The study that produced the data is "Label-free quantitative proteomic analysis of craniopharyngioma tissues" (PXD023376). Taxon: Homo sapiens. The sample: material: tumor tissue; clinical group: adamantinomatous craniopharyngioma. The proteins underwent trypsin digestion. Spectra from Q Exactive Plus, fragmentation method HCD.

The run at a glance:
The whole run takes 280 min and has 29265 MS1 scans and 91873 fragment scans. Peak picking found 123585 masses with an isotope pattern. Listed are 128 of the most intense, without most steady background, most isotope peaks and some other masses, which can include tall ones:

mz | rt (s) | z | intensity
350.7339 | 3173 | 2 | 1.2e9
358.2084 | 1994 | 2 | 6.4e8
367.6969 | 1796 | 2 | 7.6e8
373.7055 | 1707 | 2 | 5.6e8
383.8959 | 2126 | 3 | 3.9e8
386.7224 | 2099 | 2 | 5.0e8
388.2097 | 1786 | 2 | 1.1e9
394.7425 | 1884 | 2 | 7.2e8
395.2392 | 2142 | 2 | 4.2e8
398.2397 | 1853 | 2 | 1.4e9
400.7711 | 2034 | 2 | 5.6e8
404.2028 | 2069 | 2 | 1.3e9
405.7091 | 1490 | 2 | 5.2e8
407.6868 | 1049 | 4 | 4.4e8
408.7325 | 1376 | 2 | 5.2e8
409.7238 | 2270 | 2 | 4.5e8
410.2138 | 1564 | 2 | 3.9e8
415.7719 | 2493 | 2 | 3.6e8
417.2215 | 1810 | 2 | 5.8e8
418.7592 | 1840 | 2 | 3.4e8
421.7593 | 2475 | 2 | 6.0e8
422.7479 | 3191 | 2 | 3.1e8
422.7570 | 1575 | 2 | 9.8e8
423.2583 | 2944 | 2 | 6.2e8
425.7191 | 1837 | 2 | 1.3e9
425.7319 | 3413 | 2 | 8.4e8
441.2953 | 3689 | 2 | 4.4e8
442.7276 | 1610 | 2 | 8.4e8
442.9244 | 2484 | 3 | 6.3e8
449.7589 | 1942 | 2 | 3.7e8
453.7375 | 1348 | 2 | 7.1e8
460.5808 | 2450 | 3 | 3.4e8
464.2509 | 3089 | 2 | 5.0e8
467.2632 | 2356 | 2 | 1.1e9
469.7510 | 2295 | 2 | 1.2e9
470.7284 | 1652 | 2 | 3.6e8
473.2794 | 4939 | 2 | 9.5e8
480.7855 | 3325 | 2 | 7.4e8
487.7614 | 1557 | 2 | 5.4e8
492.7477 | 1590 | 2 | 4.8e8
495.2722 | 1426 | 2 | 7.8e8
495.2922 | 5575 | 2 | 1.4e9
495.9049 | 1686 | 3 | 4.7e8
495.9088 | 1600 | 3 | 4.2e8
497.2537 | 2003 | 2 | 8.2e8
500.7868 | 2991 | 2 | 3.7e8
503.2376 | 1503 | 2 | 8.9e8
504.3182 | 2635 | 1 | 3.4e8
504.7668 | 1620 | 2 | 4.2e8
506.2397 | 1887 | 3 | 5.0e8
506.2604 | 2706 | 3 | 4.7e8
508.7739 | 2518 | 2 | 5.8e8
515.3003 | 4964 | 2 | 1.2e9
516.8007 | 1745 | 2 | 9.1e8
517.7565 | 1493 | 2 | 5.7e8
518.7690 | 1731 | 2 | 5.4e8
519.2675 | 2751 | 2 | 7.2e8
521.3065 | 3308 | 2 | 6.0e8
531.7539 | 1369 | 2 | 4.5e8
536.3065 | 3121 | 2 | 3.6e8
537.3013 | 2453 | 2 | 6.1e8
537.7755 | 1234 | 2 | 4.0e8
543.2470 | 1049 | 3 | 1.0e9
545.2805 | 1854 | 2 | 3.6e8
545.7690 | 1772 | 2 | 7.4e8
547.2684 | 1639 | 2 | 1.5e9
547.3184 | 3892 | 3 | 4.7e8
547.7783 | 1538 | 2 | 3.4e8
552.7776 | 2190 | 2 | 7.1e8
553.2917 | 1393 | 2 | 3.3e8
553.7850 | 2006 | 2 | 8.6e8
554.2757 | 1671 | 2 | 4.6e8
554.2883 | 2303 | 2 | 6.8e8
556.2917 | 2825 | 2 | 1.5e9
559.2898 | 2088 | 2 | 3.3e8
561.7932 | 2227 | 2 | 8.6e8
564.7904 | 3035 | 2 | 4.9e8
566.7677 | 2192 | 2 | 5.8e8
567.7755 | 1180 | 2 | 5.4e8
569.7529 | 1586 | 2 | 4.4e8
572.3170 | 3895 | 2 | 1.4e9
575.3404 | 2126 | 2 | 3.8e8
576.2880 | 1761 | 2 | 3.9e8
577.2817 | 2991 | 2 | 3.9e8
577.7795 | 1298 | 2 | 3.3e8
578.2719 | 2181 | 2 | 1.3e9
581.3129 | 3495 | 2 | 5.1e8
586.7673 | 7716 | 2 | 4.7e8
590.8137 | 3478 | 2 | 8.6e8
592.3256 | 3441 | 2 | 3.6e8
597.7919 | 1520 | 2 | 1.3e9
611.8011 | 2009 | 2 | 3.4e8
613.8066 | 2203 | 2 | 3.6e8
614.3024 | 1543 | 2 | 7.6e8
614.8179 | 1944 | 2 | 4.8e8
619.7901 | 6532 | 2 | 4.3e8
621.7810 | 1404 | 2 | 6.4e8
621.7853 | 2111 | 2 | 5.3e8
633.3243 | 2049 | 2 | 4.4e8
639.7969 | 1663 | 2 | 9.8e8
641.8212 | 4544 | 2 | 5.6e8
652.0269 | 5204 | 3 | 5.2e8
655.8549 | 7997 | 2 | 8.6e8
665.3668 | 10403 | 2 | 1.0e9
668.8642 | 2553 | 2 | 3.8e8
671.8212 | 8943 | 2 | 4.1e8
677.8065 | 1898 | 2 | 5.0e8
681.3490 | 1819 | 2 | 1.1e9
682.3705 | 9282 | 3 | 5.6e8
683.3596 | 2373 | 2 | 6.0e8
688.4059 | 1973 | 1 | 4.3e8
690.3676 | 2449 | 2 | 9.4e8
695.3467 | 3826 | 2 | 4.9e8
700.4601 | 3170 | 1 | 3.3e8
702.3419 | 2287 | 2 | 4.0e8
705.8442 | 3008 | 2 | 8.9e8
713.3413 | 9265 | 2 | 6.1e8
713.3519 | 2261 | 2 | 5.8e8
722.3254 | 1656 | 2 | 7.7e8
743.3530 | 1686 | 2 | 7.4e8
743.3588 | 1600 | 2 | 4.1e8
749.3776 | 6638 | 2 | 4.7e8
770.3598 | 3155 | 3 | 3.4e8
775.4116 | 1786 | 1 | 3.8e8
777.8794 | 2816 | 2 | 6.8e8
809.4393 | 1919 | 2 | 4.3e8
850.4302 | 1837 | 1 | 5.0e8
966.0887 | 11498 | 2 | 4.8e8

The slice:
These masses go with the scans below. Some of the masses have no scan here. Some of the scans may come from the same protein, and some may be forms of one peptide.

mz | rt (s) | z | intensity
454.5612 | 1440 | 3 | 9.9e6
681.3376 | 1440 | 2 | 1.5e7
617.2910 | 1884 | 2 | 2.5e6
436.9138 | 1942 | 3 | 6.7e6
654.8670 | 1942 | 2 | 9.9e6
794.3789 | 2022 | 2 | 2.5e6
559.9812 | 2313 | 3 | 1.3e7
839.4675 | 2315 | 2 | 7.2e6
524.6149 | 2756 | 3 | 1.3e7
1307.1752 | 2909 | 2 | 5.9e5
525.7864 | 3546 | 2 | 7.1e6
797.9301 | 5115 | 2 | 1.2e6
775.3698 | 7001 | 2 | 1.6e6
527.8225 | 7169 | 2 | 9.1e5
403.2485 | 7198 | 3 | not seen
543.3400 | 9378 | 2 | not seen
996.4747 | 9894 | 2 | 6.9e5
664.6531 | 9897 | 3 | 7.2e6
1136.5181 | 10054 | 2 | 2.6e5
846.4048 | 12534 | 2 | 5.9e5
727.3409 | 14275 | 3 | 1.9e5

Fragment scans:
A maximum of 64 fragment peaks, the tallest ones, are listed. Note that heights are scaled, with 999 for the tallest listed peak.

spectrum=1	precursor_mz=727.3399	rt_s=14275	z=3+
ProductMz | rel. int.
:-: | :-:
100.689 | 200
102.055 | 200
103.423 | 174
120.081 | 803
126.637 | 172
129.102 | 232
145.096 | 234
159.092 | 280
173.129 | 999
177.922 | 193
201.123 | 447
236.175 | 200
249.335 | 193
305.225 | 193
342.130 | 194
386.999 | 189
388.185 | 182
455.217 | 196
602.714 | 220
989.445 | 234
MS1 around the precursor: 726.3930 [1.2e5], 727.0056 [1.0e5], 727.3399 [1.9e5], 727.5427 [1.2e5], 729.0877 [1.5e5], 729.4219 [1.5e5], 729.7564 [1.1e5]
Proposed sequence: no peptide assigned

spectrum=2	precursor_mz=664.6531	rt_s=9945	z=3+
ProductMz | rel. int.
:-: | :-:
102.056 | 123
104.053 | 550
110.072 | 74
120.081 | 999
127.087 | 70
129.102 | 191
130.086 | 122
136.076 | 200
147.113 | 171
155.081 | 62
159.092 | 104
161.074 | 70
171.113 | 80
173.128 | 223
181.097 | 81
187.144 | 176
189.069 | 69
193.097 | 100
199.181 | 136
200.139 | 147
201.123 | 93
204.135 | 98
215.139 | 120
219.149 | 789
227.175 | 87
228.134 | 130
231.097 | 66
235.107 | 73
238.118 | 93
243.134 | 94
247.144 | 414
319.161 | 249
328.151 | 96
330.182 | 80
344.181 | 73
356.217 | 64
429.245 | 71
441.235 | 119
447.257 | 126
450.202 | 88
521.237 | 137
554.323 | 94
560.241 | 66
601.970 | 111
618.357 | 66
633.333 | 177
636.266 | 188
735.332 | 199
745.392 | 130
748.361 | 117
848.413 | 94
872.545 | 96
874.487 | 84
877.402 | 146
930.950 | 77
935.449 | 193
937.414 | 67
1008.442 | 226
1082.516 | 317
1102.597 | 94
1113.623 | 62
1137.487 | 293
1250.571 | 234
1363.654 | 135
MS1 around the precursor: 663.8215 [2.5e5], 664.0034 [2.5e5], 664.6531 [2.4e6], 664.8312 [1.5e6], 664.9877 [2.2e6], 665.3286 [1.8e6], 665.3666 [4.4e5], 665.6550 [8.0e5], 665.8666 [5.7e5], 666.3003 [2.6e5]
Proposed sequence: MGPTELLIEMEDWKGDK
Estimated confidence: confident, 99%
Peak labels: 147.113 -> y1+ | 319.161 -> y3+ | 447.257 -> y4+ | 633.333 -> y5+ | 748.361 -> y6+ | 877.402 -> y7+ | 1008.442 -> y8+ | 1137.487 -> y9+ | 1250.571 -> y10+ | 1363.654 -> y11+ | 930.950 -> y16++ | 189.069 -> b2+ | 129.102 -> y1-H2O+ | 130.086 -> y1-NH3+ | 429.245 -> y4-H2O+ | 560.241 -> y9-H2O++ | 161.074 -> a2+ | 328.151 -> int PTE | 344.181 -> int TEL | 356.217 -> int ELL | 441.235 -> int PTEL | 102.056 -> Imm-E | 104.053 -> Imm-M | 159.092 -> Imm-W

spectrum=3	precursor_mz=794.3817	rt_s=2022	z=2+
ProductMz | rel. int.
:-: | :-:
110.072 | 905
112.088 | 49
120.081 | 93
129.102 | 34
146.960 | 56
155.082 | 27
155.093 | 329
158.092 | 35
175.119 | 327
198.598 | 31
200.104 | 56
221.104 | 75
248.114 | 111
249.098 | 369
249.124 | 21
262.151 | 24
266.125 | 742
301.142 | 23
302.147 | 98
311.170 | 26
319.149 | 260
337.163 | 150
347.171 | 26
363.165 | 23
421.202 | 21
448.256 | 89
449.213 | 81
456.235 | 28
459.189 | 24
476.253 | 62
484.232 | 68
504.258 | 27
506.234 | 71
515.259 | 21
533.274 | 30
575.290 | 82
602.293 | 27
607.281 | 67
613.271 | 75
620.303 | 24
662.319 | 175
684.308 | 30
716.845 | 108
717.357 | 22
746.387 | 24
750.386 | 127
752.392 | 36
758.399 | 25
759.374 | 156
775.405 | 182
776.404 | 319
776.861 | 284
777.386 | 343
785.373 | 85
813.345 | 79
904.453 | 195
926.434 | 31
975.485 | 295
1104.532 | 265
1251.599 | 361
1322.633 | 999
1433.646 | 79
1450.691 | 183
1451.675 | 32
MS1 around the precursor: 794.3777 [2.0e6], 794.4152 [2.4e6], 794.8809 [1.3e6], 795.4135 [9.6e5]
Proposed sequence: HQAFEAELSANQSR
Estimated confidence: confident, 99%
Peak labels: 175.119 -> y1+ | 262.151 -> y2+ | 504.258 -> y4+ | 575.290 -> y5+ | 662.319 -> y6+ | 775.405 -> y7+ | 904.453 -> y8+ | 975.485 -> y9+ | 1104.532 -> y10+ | 1251.599 -> y11+ | 1322.633 -> y12+ | 1450.691 -> y13+ | 266.125 -> b2+ | 337.163 -> b3+ | 484.232 -> b4+ | 613.271 -> b5+ | 684.308 -> b6+ | 813.345 -> b7+ | 926.434 -> b8+ | 158.092 -> y1-NH3+ | 1433.646 -> y13-NH3+ | 716.845 -> y13-H2O++ | 248.114 -> b2-H2O+ | 249.098 -> b2-NH3+ | 319.149 -> b3-H2O+ | 456.235 -> a4+ | 785.373 -> prec-H2O++ | 200.104 -> int QA | 347.171 -> int QAF | 110.072 -> Imm-H | 112.088 -> Imm-R-NH3 | 120.081 -> Imm-F

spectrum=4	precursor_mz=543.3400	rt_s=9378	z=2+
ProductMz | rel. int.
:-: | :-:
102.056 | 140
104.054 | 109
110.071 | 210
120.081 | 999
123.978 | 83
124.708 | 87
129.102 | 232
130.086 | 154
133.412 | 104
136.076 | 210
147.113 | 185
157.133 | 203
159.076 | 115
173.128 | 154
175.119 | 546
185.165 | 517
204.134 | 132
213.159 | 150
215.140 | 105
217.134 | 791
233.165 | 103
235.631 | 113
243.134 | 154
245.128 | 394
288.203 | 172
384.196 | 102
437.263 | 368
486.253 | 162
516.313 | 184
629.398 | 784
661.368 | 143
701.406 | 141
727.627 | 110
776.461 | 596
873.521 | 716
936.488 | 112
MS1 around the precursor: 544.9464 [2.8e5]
Proposed sequence: LVPFLVELR
Estimated confidence: confident, 99%
Peak labels: 175.119 -> y1+ | 288.203 -> y2+ | 516.313 -> y4+ | 629.398 -> y5+ | 776.461 -> y6+ | 873.521 -> y7+ | 437.263 -> y7++ | 213.159 -> b2+ | 185.165 -> a2+ | 215.140 -> int EL-CO | 217.134 -> int PF-CO | 243.134 -> int EL | 245.128 -> int PF | 102.056 -> Imm-E | 120.081 -> Imm-F

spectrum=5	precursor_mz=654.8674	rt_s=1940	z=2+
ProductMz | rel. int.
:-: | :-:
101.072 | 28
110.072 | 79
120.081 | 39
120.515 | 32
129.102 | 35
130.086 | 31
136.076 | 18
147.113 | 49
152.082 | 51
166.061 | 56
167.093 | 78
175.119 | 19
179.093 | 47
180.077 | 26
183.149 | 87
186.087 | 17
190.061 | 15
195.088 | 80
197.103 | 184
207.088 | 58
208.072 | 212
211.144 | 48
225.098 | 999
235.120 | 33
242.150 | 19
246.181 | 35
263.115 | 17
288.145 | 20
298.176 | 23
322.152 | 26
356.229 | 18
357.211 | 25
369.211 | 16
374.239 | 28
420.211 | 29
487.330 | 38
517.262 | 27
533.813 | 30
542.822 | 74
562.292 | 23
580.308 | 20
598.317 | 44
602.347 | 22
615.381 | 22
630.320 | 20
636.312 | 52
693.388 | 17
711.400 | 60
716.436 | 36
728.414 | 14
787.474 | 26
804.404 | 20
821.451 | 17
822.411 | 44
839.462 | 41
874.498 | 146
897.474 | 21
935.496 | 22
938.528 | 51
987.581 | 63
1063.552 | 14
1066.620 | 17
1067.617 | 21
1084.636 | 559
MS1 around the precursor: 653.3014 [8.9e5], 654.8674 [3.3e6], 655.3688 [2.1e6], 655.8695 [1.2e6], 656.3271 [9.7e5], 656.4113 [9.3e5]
Proposed sequence: SHPLSATQIQVK
Estimated confidence: confident, 99%
Peak labels: 147.113 -> y1+ | 246.181 -> y2+ | 374.239 -> y3+ | 615.381 -> y5+ | 716.436 -> y6+ | 787.474 -> y7+ | 874.498 -> y8+ | 987.581 -> y9+ | 1084.636 -> y10+ | 542.822 -> y10++ | 225.098 -> b2+ | 322.152 -> b3+ | 822.411 -> b8+ | 935.496 -> b9+ | 1063.552 -> b10+ | 129.102 -> y1-H2O+ | 130.086 -> y1-NH3+ | 356.229 -> y3-H2O+ | 357.211 -> y3-NH3+ | 1066.620 -> y10-H2O+ | 1067.617 -> y10-NH3+ | 533.813 -> y10-H2O++ | 602.347 -> y11-H2O++ | 207.088 -> b2-H2O+ | 804.404 -> b8-H2O+ | 197.103 -> a2+ | 183.149 -> int PL-CO | 211.144 -> int PL | 235.120 -> int HP | 242.150 -> int QI | 298.176 -> int PLS | 369.211 -> int PLSA | 598.317 -> int PLSATQ | 101.072 -> Imm-Q | 110.072 -> Imm-H

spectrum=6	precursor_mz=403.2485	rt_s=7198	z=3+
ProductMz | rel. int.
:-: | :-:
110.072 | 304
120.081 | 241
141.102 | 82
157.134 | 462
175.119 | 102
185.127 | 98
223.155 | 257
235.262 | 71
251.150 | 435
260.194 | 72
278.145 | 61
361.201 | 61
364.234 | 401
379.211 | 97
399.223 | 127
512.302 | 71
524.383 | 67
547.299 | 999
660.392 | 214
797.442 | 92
Proposed sequence: ALLLHLPAFGR
Estimated confidence: confident, 99%
Peak labels: 175.119 -> y1+ | 379.211 -> y3+ | 547.299 -> y5+ | 660.392 -> y6+ | 797.442 -> y7+ | 399.223 -> y7++ | 512.302 -> y9++ | 185.127 -> b2+ | 361.201 -> y3-H2O+ | 157.134 -> a2+ | 223.155 -> int LH-CO | 251.150 -> int LH | 364.234 -> int LLH | 110.072 -> Imm-H | 120.081 -> Imm-F

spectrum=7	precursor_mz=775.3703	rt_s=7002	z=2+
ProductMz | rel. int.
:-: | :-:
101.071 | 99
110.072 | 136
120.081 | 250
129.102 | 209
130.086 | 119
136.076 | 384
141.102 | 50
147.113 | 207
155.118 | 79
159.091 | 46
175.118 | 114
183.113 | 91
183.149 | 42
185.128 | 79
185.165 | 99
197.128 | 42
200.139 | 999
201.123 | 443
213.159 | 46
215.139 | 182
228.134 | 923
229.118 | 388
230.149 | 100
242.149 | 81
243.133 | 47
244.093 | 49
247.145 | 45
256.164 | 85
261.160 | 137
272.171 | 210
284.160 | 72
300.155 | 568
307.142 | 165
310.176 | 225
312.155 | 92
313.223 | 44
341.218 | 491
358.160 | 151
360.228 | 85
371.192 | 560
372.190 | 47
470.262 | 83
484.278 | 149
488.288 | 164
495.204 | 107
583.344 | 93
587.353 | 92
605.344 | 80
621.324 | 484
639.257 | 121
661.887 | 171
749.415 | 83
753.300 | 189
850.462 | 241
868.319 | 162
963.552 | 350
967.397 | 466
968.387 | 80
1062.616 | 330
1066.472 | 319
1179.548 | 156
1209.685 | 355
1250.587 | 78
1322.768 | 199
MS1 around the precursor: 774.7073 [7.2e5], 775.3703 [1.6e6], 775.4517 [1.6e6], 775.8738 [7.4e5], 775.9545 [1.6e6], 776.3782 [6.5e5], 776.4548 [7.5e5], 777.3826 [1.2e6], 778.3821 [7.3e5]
Proposed sequence: DIAALVVDNGSGMC(cam)K
Estimated confidence: confident, 99%
Peak labels: 147.113 -> y1+ | 307.142 -> y2+ | 495.204 -> y4+ | 639.257 -> y6+ | 753.300 -> y7+ | 967.397 -> y9+ | 1066.472 -> y10+ | 1179.548 -> y11+ | 1250.587 -> y12+ | 229.118 -> b2+ | 300.155 -> b3+ | 371.192 -> b4+ | 484.278 -> b5+ | 583.344 -> b6+ | 129.102 -> y1-H2O+ | 130.086 -> y1-NH3+ | 201.123 -> a2+ | 256.164 -> int IAA

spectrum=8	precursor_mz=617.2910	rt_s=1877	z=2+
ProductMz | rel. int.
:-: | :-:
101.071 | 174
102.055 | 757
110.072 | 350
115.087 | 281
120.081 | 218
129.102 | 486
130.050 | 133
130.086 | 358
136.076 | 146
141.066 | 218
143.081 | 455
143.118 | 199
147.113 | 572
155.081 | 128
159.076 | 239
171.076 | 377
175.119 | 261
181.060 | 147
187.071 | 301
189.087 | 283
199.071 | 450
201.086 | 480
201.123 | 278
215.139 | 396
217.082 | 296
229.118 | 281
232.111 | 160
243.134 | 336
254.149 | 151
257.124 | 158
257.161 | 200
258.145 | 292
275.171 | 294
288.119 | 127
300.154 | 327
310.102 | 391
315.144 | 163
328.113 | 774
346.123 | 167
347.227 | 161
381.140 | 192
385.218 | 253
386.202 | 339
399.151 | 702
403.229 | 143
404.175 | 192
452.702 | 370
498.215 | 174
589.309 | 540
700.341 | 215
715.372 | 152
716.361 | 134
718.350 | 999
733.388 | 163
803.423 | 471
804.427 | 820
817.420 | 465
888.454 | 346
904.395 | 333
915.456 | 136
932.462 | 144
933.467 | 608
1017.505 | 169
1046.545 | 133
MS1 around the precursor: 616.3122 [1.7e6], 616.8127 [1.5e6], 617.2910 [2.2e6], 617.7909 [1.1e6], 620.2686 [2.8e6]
Proposed sequence: ESEAVEWQQK
Estimated confidence: confident, 99%
Peak labels: 147.113 -> y1+ | 275.171 -> y2+ | 403.229 -> y3+ | 589.309 -> y4+ | 718.350 -> y5+ | 817.420 -> y6+ | 888.454 -> y7+ | 1017.505 -> y8+ | 217.082 -> b2+ | 346.123 -> b3+ | 129.102 -> y1-H2O+ | 130.086 -> y1-NH3+ | 257.161 -> y2-H2O+ | 258.145 -> y2-NH3+ | 385.218 -> y3-H2O+ | 386.202 -> y3-NH3+ | 700.341 -> y5-H2O+ | 199.071 -> b2-H2O+ | 328.113 -> b3-H2O+ | 399.151 -> b4-H2O+ | 498.215 -> b5-H2O+ | 102.055 -> a1+ | 189.087 -> a2+ | 201.086 -> int EA | 201.123 -> int VE-CO | 229.118 -> int VE | 257.124 -> int QQ | 288.119 -> int SEA | 300.154 -> int EAV | 315.144 -> int WQ | 101.071 -> Imm-Q

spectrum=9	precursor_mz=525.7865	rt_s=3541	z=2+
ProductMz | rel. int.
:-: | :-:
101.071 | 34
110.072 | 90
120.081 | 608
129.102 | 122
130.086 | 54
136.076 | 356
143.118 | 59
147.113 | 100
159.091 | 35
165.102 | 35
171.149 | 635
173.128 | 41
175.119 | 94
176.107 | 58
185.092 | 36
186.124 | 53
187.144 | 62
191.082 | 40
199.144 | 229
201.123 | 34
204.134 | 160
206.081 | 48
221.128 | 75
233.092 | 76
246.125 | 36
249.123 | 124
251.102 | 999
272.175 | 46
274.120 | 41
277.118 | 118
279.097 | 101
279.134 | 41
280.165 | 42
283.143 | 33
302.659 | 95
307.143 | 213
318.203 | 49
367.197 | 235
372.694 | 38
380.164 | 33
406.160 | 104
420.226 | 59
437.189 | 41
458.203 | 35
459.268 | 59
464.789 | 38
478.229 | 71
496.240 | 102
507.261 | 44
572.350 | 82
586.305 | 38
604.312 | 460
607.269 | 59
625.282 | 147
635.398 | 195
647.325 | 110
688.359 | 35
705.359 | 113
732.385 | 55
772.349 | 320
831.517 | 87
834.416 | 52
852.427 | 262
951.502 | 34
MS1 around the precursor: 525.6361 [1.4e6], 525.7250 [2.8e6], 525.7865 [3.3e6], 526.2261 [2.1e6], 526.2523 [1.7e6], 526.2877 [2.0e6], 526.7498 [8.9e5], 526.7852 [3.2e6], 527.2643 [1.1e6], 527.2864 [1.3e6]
Proposed sequence: VVFTPSIC(cam)K
Estimated confidence: confident, 99%
Peak labels: 147.113 -> y1+ | 307.143 -> y2+ | 420.226 -> y3+ | 507.261 -> y4+ | 604.312 -> y5+ | 302.659 -> y5++ | 705.359 -> y6+ | 852.427 -> y7+ | 951.502 -> y8+ | 199.144 -> b2+ | 129.102 -> y1-H2O+ | 130.086 -> y1-NH3+ | 586.305 -> y5-H2O+ | 834.416 -> y7-H2O+ | 171.149 -> a2+ | 458.203 -> int PSIC(cam) | 120.081 -> Imm-F
Probably mixed in: DYFEEYGK, 2+, precursor 525.72. Ions: 204.134 -> y2+ | 279.097 -> b2+ | 367.197 -> y3+ | 496.240 -> y4+ | 625.282 -> y5+ | 772.349 -> y6+

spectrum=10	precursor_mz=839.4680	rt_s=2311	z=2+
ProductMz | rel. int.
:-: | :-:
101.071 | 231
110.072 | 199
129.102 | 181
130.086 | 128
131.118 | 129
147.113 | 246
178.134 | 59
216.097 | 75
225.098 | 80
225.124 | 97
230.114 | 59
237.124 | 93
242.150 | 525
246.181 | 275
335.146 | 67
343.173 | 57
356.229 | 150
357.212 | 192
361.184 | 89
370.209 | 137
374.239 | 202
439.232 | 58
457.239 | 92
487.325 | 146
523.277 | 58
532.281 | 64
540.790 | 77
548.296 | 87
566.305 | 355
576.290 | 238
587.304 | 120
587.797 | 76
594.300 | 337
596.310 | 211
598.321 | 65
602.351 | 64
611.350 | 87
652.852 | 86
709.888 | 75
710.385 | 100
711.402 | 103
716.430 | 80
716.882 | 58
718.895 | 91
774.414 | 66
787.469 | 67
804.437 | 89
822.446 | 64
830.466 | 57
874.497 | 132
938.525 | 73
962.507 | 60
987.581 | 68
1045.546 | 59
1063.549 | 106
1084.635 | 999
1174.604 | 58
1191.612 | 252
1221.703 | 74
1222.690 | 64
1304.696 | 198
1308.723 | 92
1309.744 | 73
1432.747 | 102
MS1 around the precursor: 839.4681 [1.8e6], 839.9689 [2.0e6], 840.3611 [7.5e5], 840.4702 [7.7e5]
Compared with scan 5, this peptide measures about 369.20 Da heavier. The peaks in common include that scan's y1+, y2+, y3+, y6+, y7+, y8+, y9+ and y10+. Moved by the same mass: scan 5's b2+ to 594.300 (b5+ here), b8+ to 1191.612 (b11+ here), b9+ to 1304.696 (b12+ here), b10+ to 1432.747 (b13+ here).
Proposed sequence: LQQSHPLSATQIQVK
Estimated confidence: confident, 99%
Peak labels: 147.113 -> y1+ | 246.181 -> y2+ | 374.239 -> y3+ | 487.325 -> y4+ | 716.430 -> y6+ | 787.469 -> y7+ | 874.497 -> y8+ | 987.581 -> y9+ | 1084.635 -> y10+ | 1221.703 -> y11+ | 611.350 -> y11++ | 1308.723 -> y12+ | 718.895 -> y13++ | 242.150 -> b2+ | 370.209 -> b3+ | 457.239 -> b4+ | 594.300 -> b5+ | 804.437 -> b7+ | 962.507 -> b9+ | 1063.549 -> b10+ | 532.281 -> b10++ | 1191.612 -> b11+ | 596.310 -> b11++ | 1304.696 -> b12+ | 652.852 -> b12++ | 1432.747 -> b13+ | 716.882 -> b13++ | 129.102 -> y1-H2O+ | 130.086 -> y1-NH3+ | 356.229 -> y3-H2O+ | 357.212 -> y3-NH3+ | 602.351 -> y11-H2O++ | 709.888 -> y13-H2O++ | 710.385 -> y13-NH3++ | 774.414 -> y14-NH3++ | 225.124 -> b2-NH3+ | 439.232 -> b4-H2O+ | 576.290 -> b5-H2O+ | 1045.546 -> b10-H2O+ | 523.277 -> b10-H2O++ | 587.304 -> b11-H2O++ | 587.797 -> b11-NH3++ | 566.305 -> a5+ | 830.466 -> prec-H2O++ | 216.097 -> int QS | 225.098 -> int SH | 230.114 -> int TQ | 598.321 -> int PLSATQ | 101.071 -> Imm-Q | 110.072 -> Imm-H

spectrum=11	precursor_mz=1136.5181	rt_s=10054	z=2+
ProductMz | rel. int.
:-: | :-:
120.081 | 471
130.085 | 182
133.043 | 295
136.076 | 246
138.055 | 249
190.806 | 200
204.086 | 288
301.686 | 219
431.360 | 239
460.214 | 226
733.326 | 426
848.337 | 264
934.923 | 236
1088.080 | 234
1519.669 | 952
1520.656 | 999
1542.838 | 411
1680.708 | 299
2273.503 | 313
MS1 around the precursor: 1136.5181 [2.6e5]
Proposed sequence: no peptide assigned

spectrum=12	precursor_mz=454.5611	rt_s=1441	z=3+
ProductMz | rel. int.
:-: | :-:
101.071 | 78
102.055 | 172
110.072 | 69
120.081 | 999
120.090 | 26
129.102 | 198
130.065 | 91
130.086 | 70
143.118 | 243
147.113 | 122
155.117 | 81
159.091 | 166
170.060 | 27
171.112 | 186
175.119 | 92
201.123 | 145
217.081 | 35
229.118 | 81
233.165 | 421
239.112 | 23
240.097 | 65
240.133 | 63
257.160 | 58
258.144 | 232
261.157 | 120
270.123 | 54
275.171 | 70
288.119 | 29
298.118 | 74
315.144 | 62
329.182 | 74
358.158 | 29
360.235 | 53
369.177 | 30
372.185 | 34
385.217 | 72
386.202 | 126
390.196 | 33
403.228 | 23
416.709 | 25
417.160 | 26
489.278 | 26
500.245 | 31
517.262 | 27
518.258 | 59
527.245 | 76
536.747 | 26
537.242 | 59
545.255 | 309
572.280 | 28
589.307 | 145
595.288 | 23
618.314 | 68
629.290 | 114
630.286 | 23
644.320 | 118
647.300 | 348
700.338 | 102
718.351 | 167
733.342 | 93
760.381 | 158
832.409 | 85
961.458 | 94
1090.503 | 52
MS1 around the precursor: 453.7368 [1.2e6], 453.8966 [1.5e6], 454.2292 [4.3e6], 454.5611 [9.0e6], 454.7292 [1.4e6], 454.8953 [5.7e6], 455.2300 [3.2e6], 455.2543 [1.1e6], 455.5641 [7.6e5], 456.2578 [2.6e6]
Against scan 8, the neutral mass is about 128.09 Da heavier. The peaks in common include that scan's y1+, y2+, y3+, y4+ and y5+.
Proposed sequence: KESEAVEWQQK
Estimated confidence: confident, 99%
Peak labels: 147.113 -> y1+ | 275.171 -> y2+ | 403.228 -> y3+ | 589.307 -> y4+ | 718.351 -> y5+ | 258.144 -> b2+ | 545.255 -> b5+ | 644.320 -> b6+ | 129.102 -> y1-H2O+ | 130.086 -> y1-NH3+ | 257.160 -> y2-H2O+ | 385.217 -> y3-H2O+ | 386.202 -> y3-NH3+ | 572.280 -> y4-NH3+ | 700.338 -> y5-H2O+ | 500.245 -> y8-H2O++ | 240.133 -> b2-H2O+ | 527.245 -> b5-H2O+ | 517.262 -> a5+ | 288.119 -> int SEA | 417.160 -> int ESEA | 101.071 -> Imm-Q | 102.055 -> Imm-E | 159.091 -> Imm-W

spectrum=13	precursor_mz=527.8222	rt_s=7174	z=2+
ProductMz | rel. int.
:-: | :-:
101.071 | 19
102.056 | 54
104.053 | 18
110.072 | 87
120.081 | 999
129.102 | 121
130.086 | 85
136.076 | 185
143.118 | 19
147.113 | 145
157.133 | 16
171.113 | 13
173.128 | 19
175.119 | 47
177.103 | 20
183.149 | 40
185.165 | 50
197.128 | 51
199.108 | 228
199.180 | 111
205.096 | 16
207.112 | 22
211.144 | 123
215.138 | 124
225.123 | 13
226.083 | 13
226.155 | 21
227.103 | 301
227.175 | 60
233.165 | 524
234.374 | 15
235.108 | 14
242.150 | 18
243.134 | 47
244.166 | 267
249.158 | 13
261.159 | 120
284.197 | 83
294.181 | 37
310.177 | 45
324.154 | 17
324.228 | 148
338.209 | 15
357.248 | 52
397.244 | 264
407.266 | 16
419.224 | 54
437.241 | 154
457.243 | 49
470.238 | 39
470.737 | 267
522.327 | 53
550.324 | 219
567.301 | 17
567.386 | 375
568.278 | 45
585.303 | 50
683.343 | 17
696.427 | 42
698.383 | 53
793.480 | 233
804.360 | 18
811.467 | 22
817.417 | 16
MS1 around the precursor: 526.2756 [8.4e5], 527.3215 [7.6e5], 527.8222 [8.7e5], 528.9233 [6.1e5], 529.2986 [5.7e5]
Proposed sequence: LFPEPLLPK selected as M+1
Estimated confidence: fairly confident, 85%
Peak labels: 147.113 -> y1+ | 244.166 -> y2+ | 357.248 -> y3+ | 567.386 -> y5+ | 284.197 -> y5++ | 696.427 -> y6+ | 793.480 -> y7+ | 397.244 -> y7++ | 261.159 -> b2+ | 129.102 -> y1-H2O+ | 130.086 -> y1-NH3+ | 226.155 -> y2-H2O+ | 233.165 -> a2+ | 183.149 -> int PL-CO | 199.108 -> int PE-CO | 199.180 -> int LL-CO | 211.144 -> int PL | 227.103 -> int PE | 227.175 -> int LL | 324.154 -> int PEP | 324.228 -> int PLL | 437.241 -> int PEPL | 550.324 -> int PEPLL | 102.056 -> Imm-E | 120.081 -> Imm-F

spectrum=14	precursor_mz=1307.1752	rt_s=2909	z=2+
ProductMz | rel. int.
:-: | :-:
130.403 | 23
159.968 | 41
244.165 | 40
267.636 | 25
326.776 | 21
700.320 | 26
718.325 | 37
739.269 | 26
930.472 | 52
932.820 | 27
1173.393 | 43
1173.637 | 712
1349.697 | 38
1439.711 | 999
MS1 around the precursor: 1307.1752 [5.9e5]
Proposed sequence: unidentified

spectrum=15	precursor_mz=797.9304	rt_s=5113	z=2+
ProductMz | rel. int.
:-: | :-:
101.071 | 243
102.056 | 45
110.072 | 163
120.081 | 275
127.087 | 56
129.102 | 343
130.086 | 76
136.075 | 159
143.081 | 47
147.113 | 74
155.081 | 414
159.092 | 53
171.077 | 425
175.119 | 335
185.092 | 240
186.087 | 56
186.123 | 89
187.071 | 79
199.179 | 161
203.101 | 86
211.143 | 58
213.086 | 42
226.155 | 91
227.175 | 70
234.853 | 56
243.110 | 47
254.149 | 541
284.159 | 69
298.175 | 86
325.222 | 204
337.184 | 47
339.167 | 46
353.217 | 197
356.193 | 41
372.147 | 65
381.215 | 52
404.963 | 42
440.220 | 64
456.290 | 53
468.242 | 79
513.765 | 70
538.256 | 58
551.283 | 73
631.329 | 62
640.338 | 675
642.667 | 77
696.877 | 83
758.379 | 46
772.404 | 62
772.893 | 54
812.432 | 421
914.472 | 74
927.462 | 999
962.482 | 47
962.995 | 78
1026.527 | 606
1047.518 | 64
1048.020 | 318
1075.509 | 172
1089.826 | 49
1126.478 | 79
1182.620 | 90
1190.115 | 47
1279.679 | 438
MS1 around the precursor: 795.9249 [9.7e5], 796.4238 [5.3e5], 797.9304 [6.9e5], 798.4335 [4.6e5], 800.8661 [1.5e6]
Proposed sequence: TTLPGVVN(deam)GANNPAIR
Estimated confidence: confident, 99%
Peak labels: 175.119 -> y1+ | 456.290 -> y4+ | 812.432 -> y8+ | 927.462 -> y9+ | 1026.527 -> y10+ | 513.765 -> y10++ | 1182.620 -> y12+ | 1279.679 -> y13+ | 640.338 -> y13++ | 696.877 -> y14++ | 203.101 -> b2+ | 185.092 -> b2-H2O+ | 298.175 -> b3-H2O+ | 127.087 -> int PG-CO | 155.081 -> int PG | 186.087 -> int AN | 211.143 -> int LP | 243.110 -> int GAN | 254.149 -> int PGV | 353.217 -> int PGVV | 468.242 -> int PGVVN(deam)

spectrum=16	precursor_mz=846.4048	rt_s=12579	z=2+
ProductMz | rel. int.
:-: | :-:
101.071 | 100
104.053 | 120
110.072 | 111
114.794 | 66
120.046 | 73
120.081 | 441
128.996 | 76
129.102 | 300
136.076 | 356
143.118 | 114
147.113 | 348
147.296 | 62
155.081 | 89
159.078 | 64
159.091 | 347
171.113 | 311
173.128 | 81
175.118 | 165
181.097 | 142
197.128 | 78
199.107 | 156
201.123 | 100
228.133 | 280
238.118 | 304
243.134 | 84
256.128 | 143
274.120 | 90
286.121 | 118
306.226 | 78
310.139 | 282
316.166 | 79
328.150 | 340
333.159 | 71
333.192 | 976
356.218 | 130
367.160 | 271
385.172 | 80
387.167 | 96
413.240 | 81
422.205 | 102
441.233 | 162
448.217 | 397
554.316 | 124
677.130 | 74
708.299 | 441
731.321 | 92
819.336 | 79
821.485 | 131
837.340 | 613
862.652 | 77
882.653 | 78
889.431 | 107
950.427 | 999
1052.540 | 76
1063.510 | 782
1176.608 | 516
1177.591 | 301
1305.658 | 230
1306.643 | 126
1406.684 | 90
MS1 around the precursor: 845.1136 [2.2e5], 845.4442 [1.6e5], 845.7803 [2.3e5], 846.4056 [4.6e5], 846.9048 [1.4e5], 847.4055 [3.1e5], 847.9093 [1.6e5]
Relative to scan 2, the neutral mass is about 300.14 Da lighter. Recurring here: scan 2's y1+. Moved by the same mass: scan 2's y5+ to 333.192 (y2+ here), y6+ to 448.217 (y3+ here), y8+ to 708.299 (y5+ here), y9+ to 837.340 (y6+ here), y10+ to 950.427 (y7+ here).
Proposed sequence: MGPTELLIEMEDWK
Estimated confidence: confident, 99%
Peak labels: 147.113 -> y1+ | 333.192 -> y2+ | 448.217 -> y3+ | 708.299 -> y5+ | 837.340 -> y6+ | 950.427 -> y7+ | 1063.510 -> y8+ | 1176.608 -> y9+ | 1406.684 -> y11+ | 286.121 -> b3+ | 387.167 -> b4+ | 129.102 -> y1-H2O+ | 316.166 -> y2-NH3+ | 819.336 -> y6-H2O+ | 155.081 -> int GP | 171.113 -> int PT-CO | 181.097 -> int PT-H2O | 199.107 -> int PT | 238.118 -> int GPT-H2O | 243.134 -> int EL | 256.128 -> int GPT | 310.139 -> int PTE-H2O | 328.150 -> int PTE | 356.218 -> int ELL | 385.172 -> int GPTE | 441.233 -> int PTEL | 554.316 -> int PTELL | 104.053 -> Imm-M | 159.091 -> Imm-W

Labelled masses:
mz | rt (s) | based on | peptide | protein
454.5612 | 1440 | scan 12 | KESEAVEWQQK | MSN
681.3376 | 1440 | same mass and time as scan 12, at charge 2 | KESEAVEWQQK | MSN
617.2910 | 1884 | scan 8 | ESEAVEWQQK | MSN
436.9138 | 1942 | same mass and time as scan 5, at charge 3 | SHPLSATQIQVK | SPTAN1
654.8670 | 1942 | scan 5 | SHPLSATQIQVK | SPTAN1
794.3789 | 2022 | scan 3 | HQAFEAELSANQSR | SPTAN1
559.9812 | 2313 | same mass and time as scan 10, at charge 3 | LQQSHPLSATQIQVK | SPTAN1
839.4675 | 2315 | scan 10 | LQQSHPLSATQIQVK | SPTAN1
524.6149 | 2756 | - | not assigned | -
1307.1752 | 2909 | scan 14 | not assigned | -
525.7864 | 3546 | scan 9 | VVFTPSIC(cam)K | LTBP1
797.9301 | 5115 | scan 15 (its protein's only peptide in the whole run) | TTLPGVVN(deam)GANNPAIR | SMPDL3B (rests on one peptide)
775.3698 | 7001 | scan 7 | DIAALVVDNGSGMC(cam)K | ACTB
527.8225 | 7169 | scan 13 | LFPEPLLPK selected as M+1 | -
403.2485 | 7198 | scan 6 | ALLLHLPAFGR | ADAMTS17
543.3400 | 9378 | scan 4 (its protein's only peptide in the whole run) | LVPFLVELR | PIEZO1 (rests on one peptide)
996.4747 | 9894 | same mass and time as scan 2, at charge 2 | MGPTELLIEMEDWKGDK | FGB
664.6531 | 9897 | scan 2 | MGPTELLIEMEDWKGDK | FGB
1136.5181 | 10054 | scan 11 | not assigned | -
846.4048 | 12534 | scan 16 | MGPTELLIEMEDWK | FGB
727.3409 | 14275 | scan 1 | not assigned | -

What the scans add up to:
- Scans 2 and 16: 2 peptides of Fibrinogen beta chain (FGB, P02675). These scans cover residues 335-351 of its 491 residues.
- Scans 3, 5 and 10: 3 peptides of Spectrin alpha chain, non-erythrocytic 1 (SPTAN1, Q13813). These scans cover residues 321-335 and 614-627 of its 2472 residues.
- Scans 8 and 12: 2 peptides of Moesin (MSN, P26038). These scans cover residues 438-448 of its 577 residues.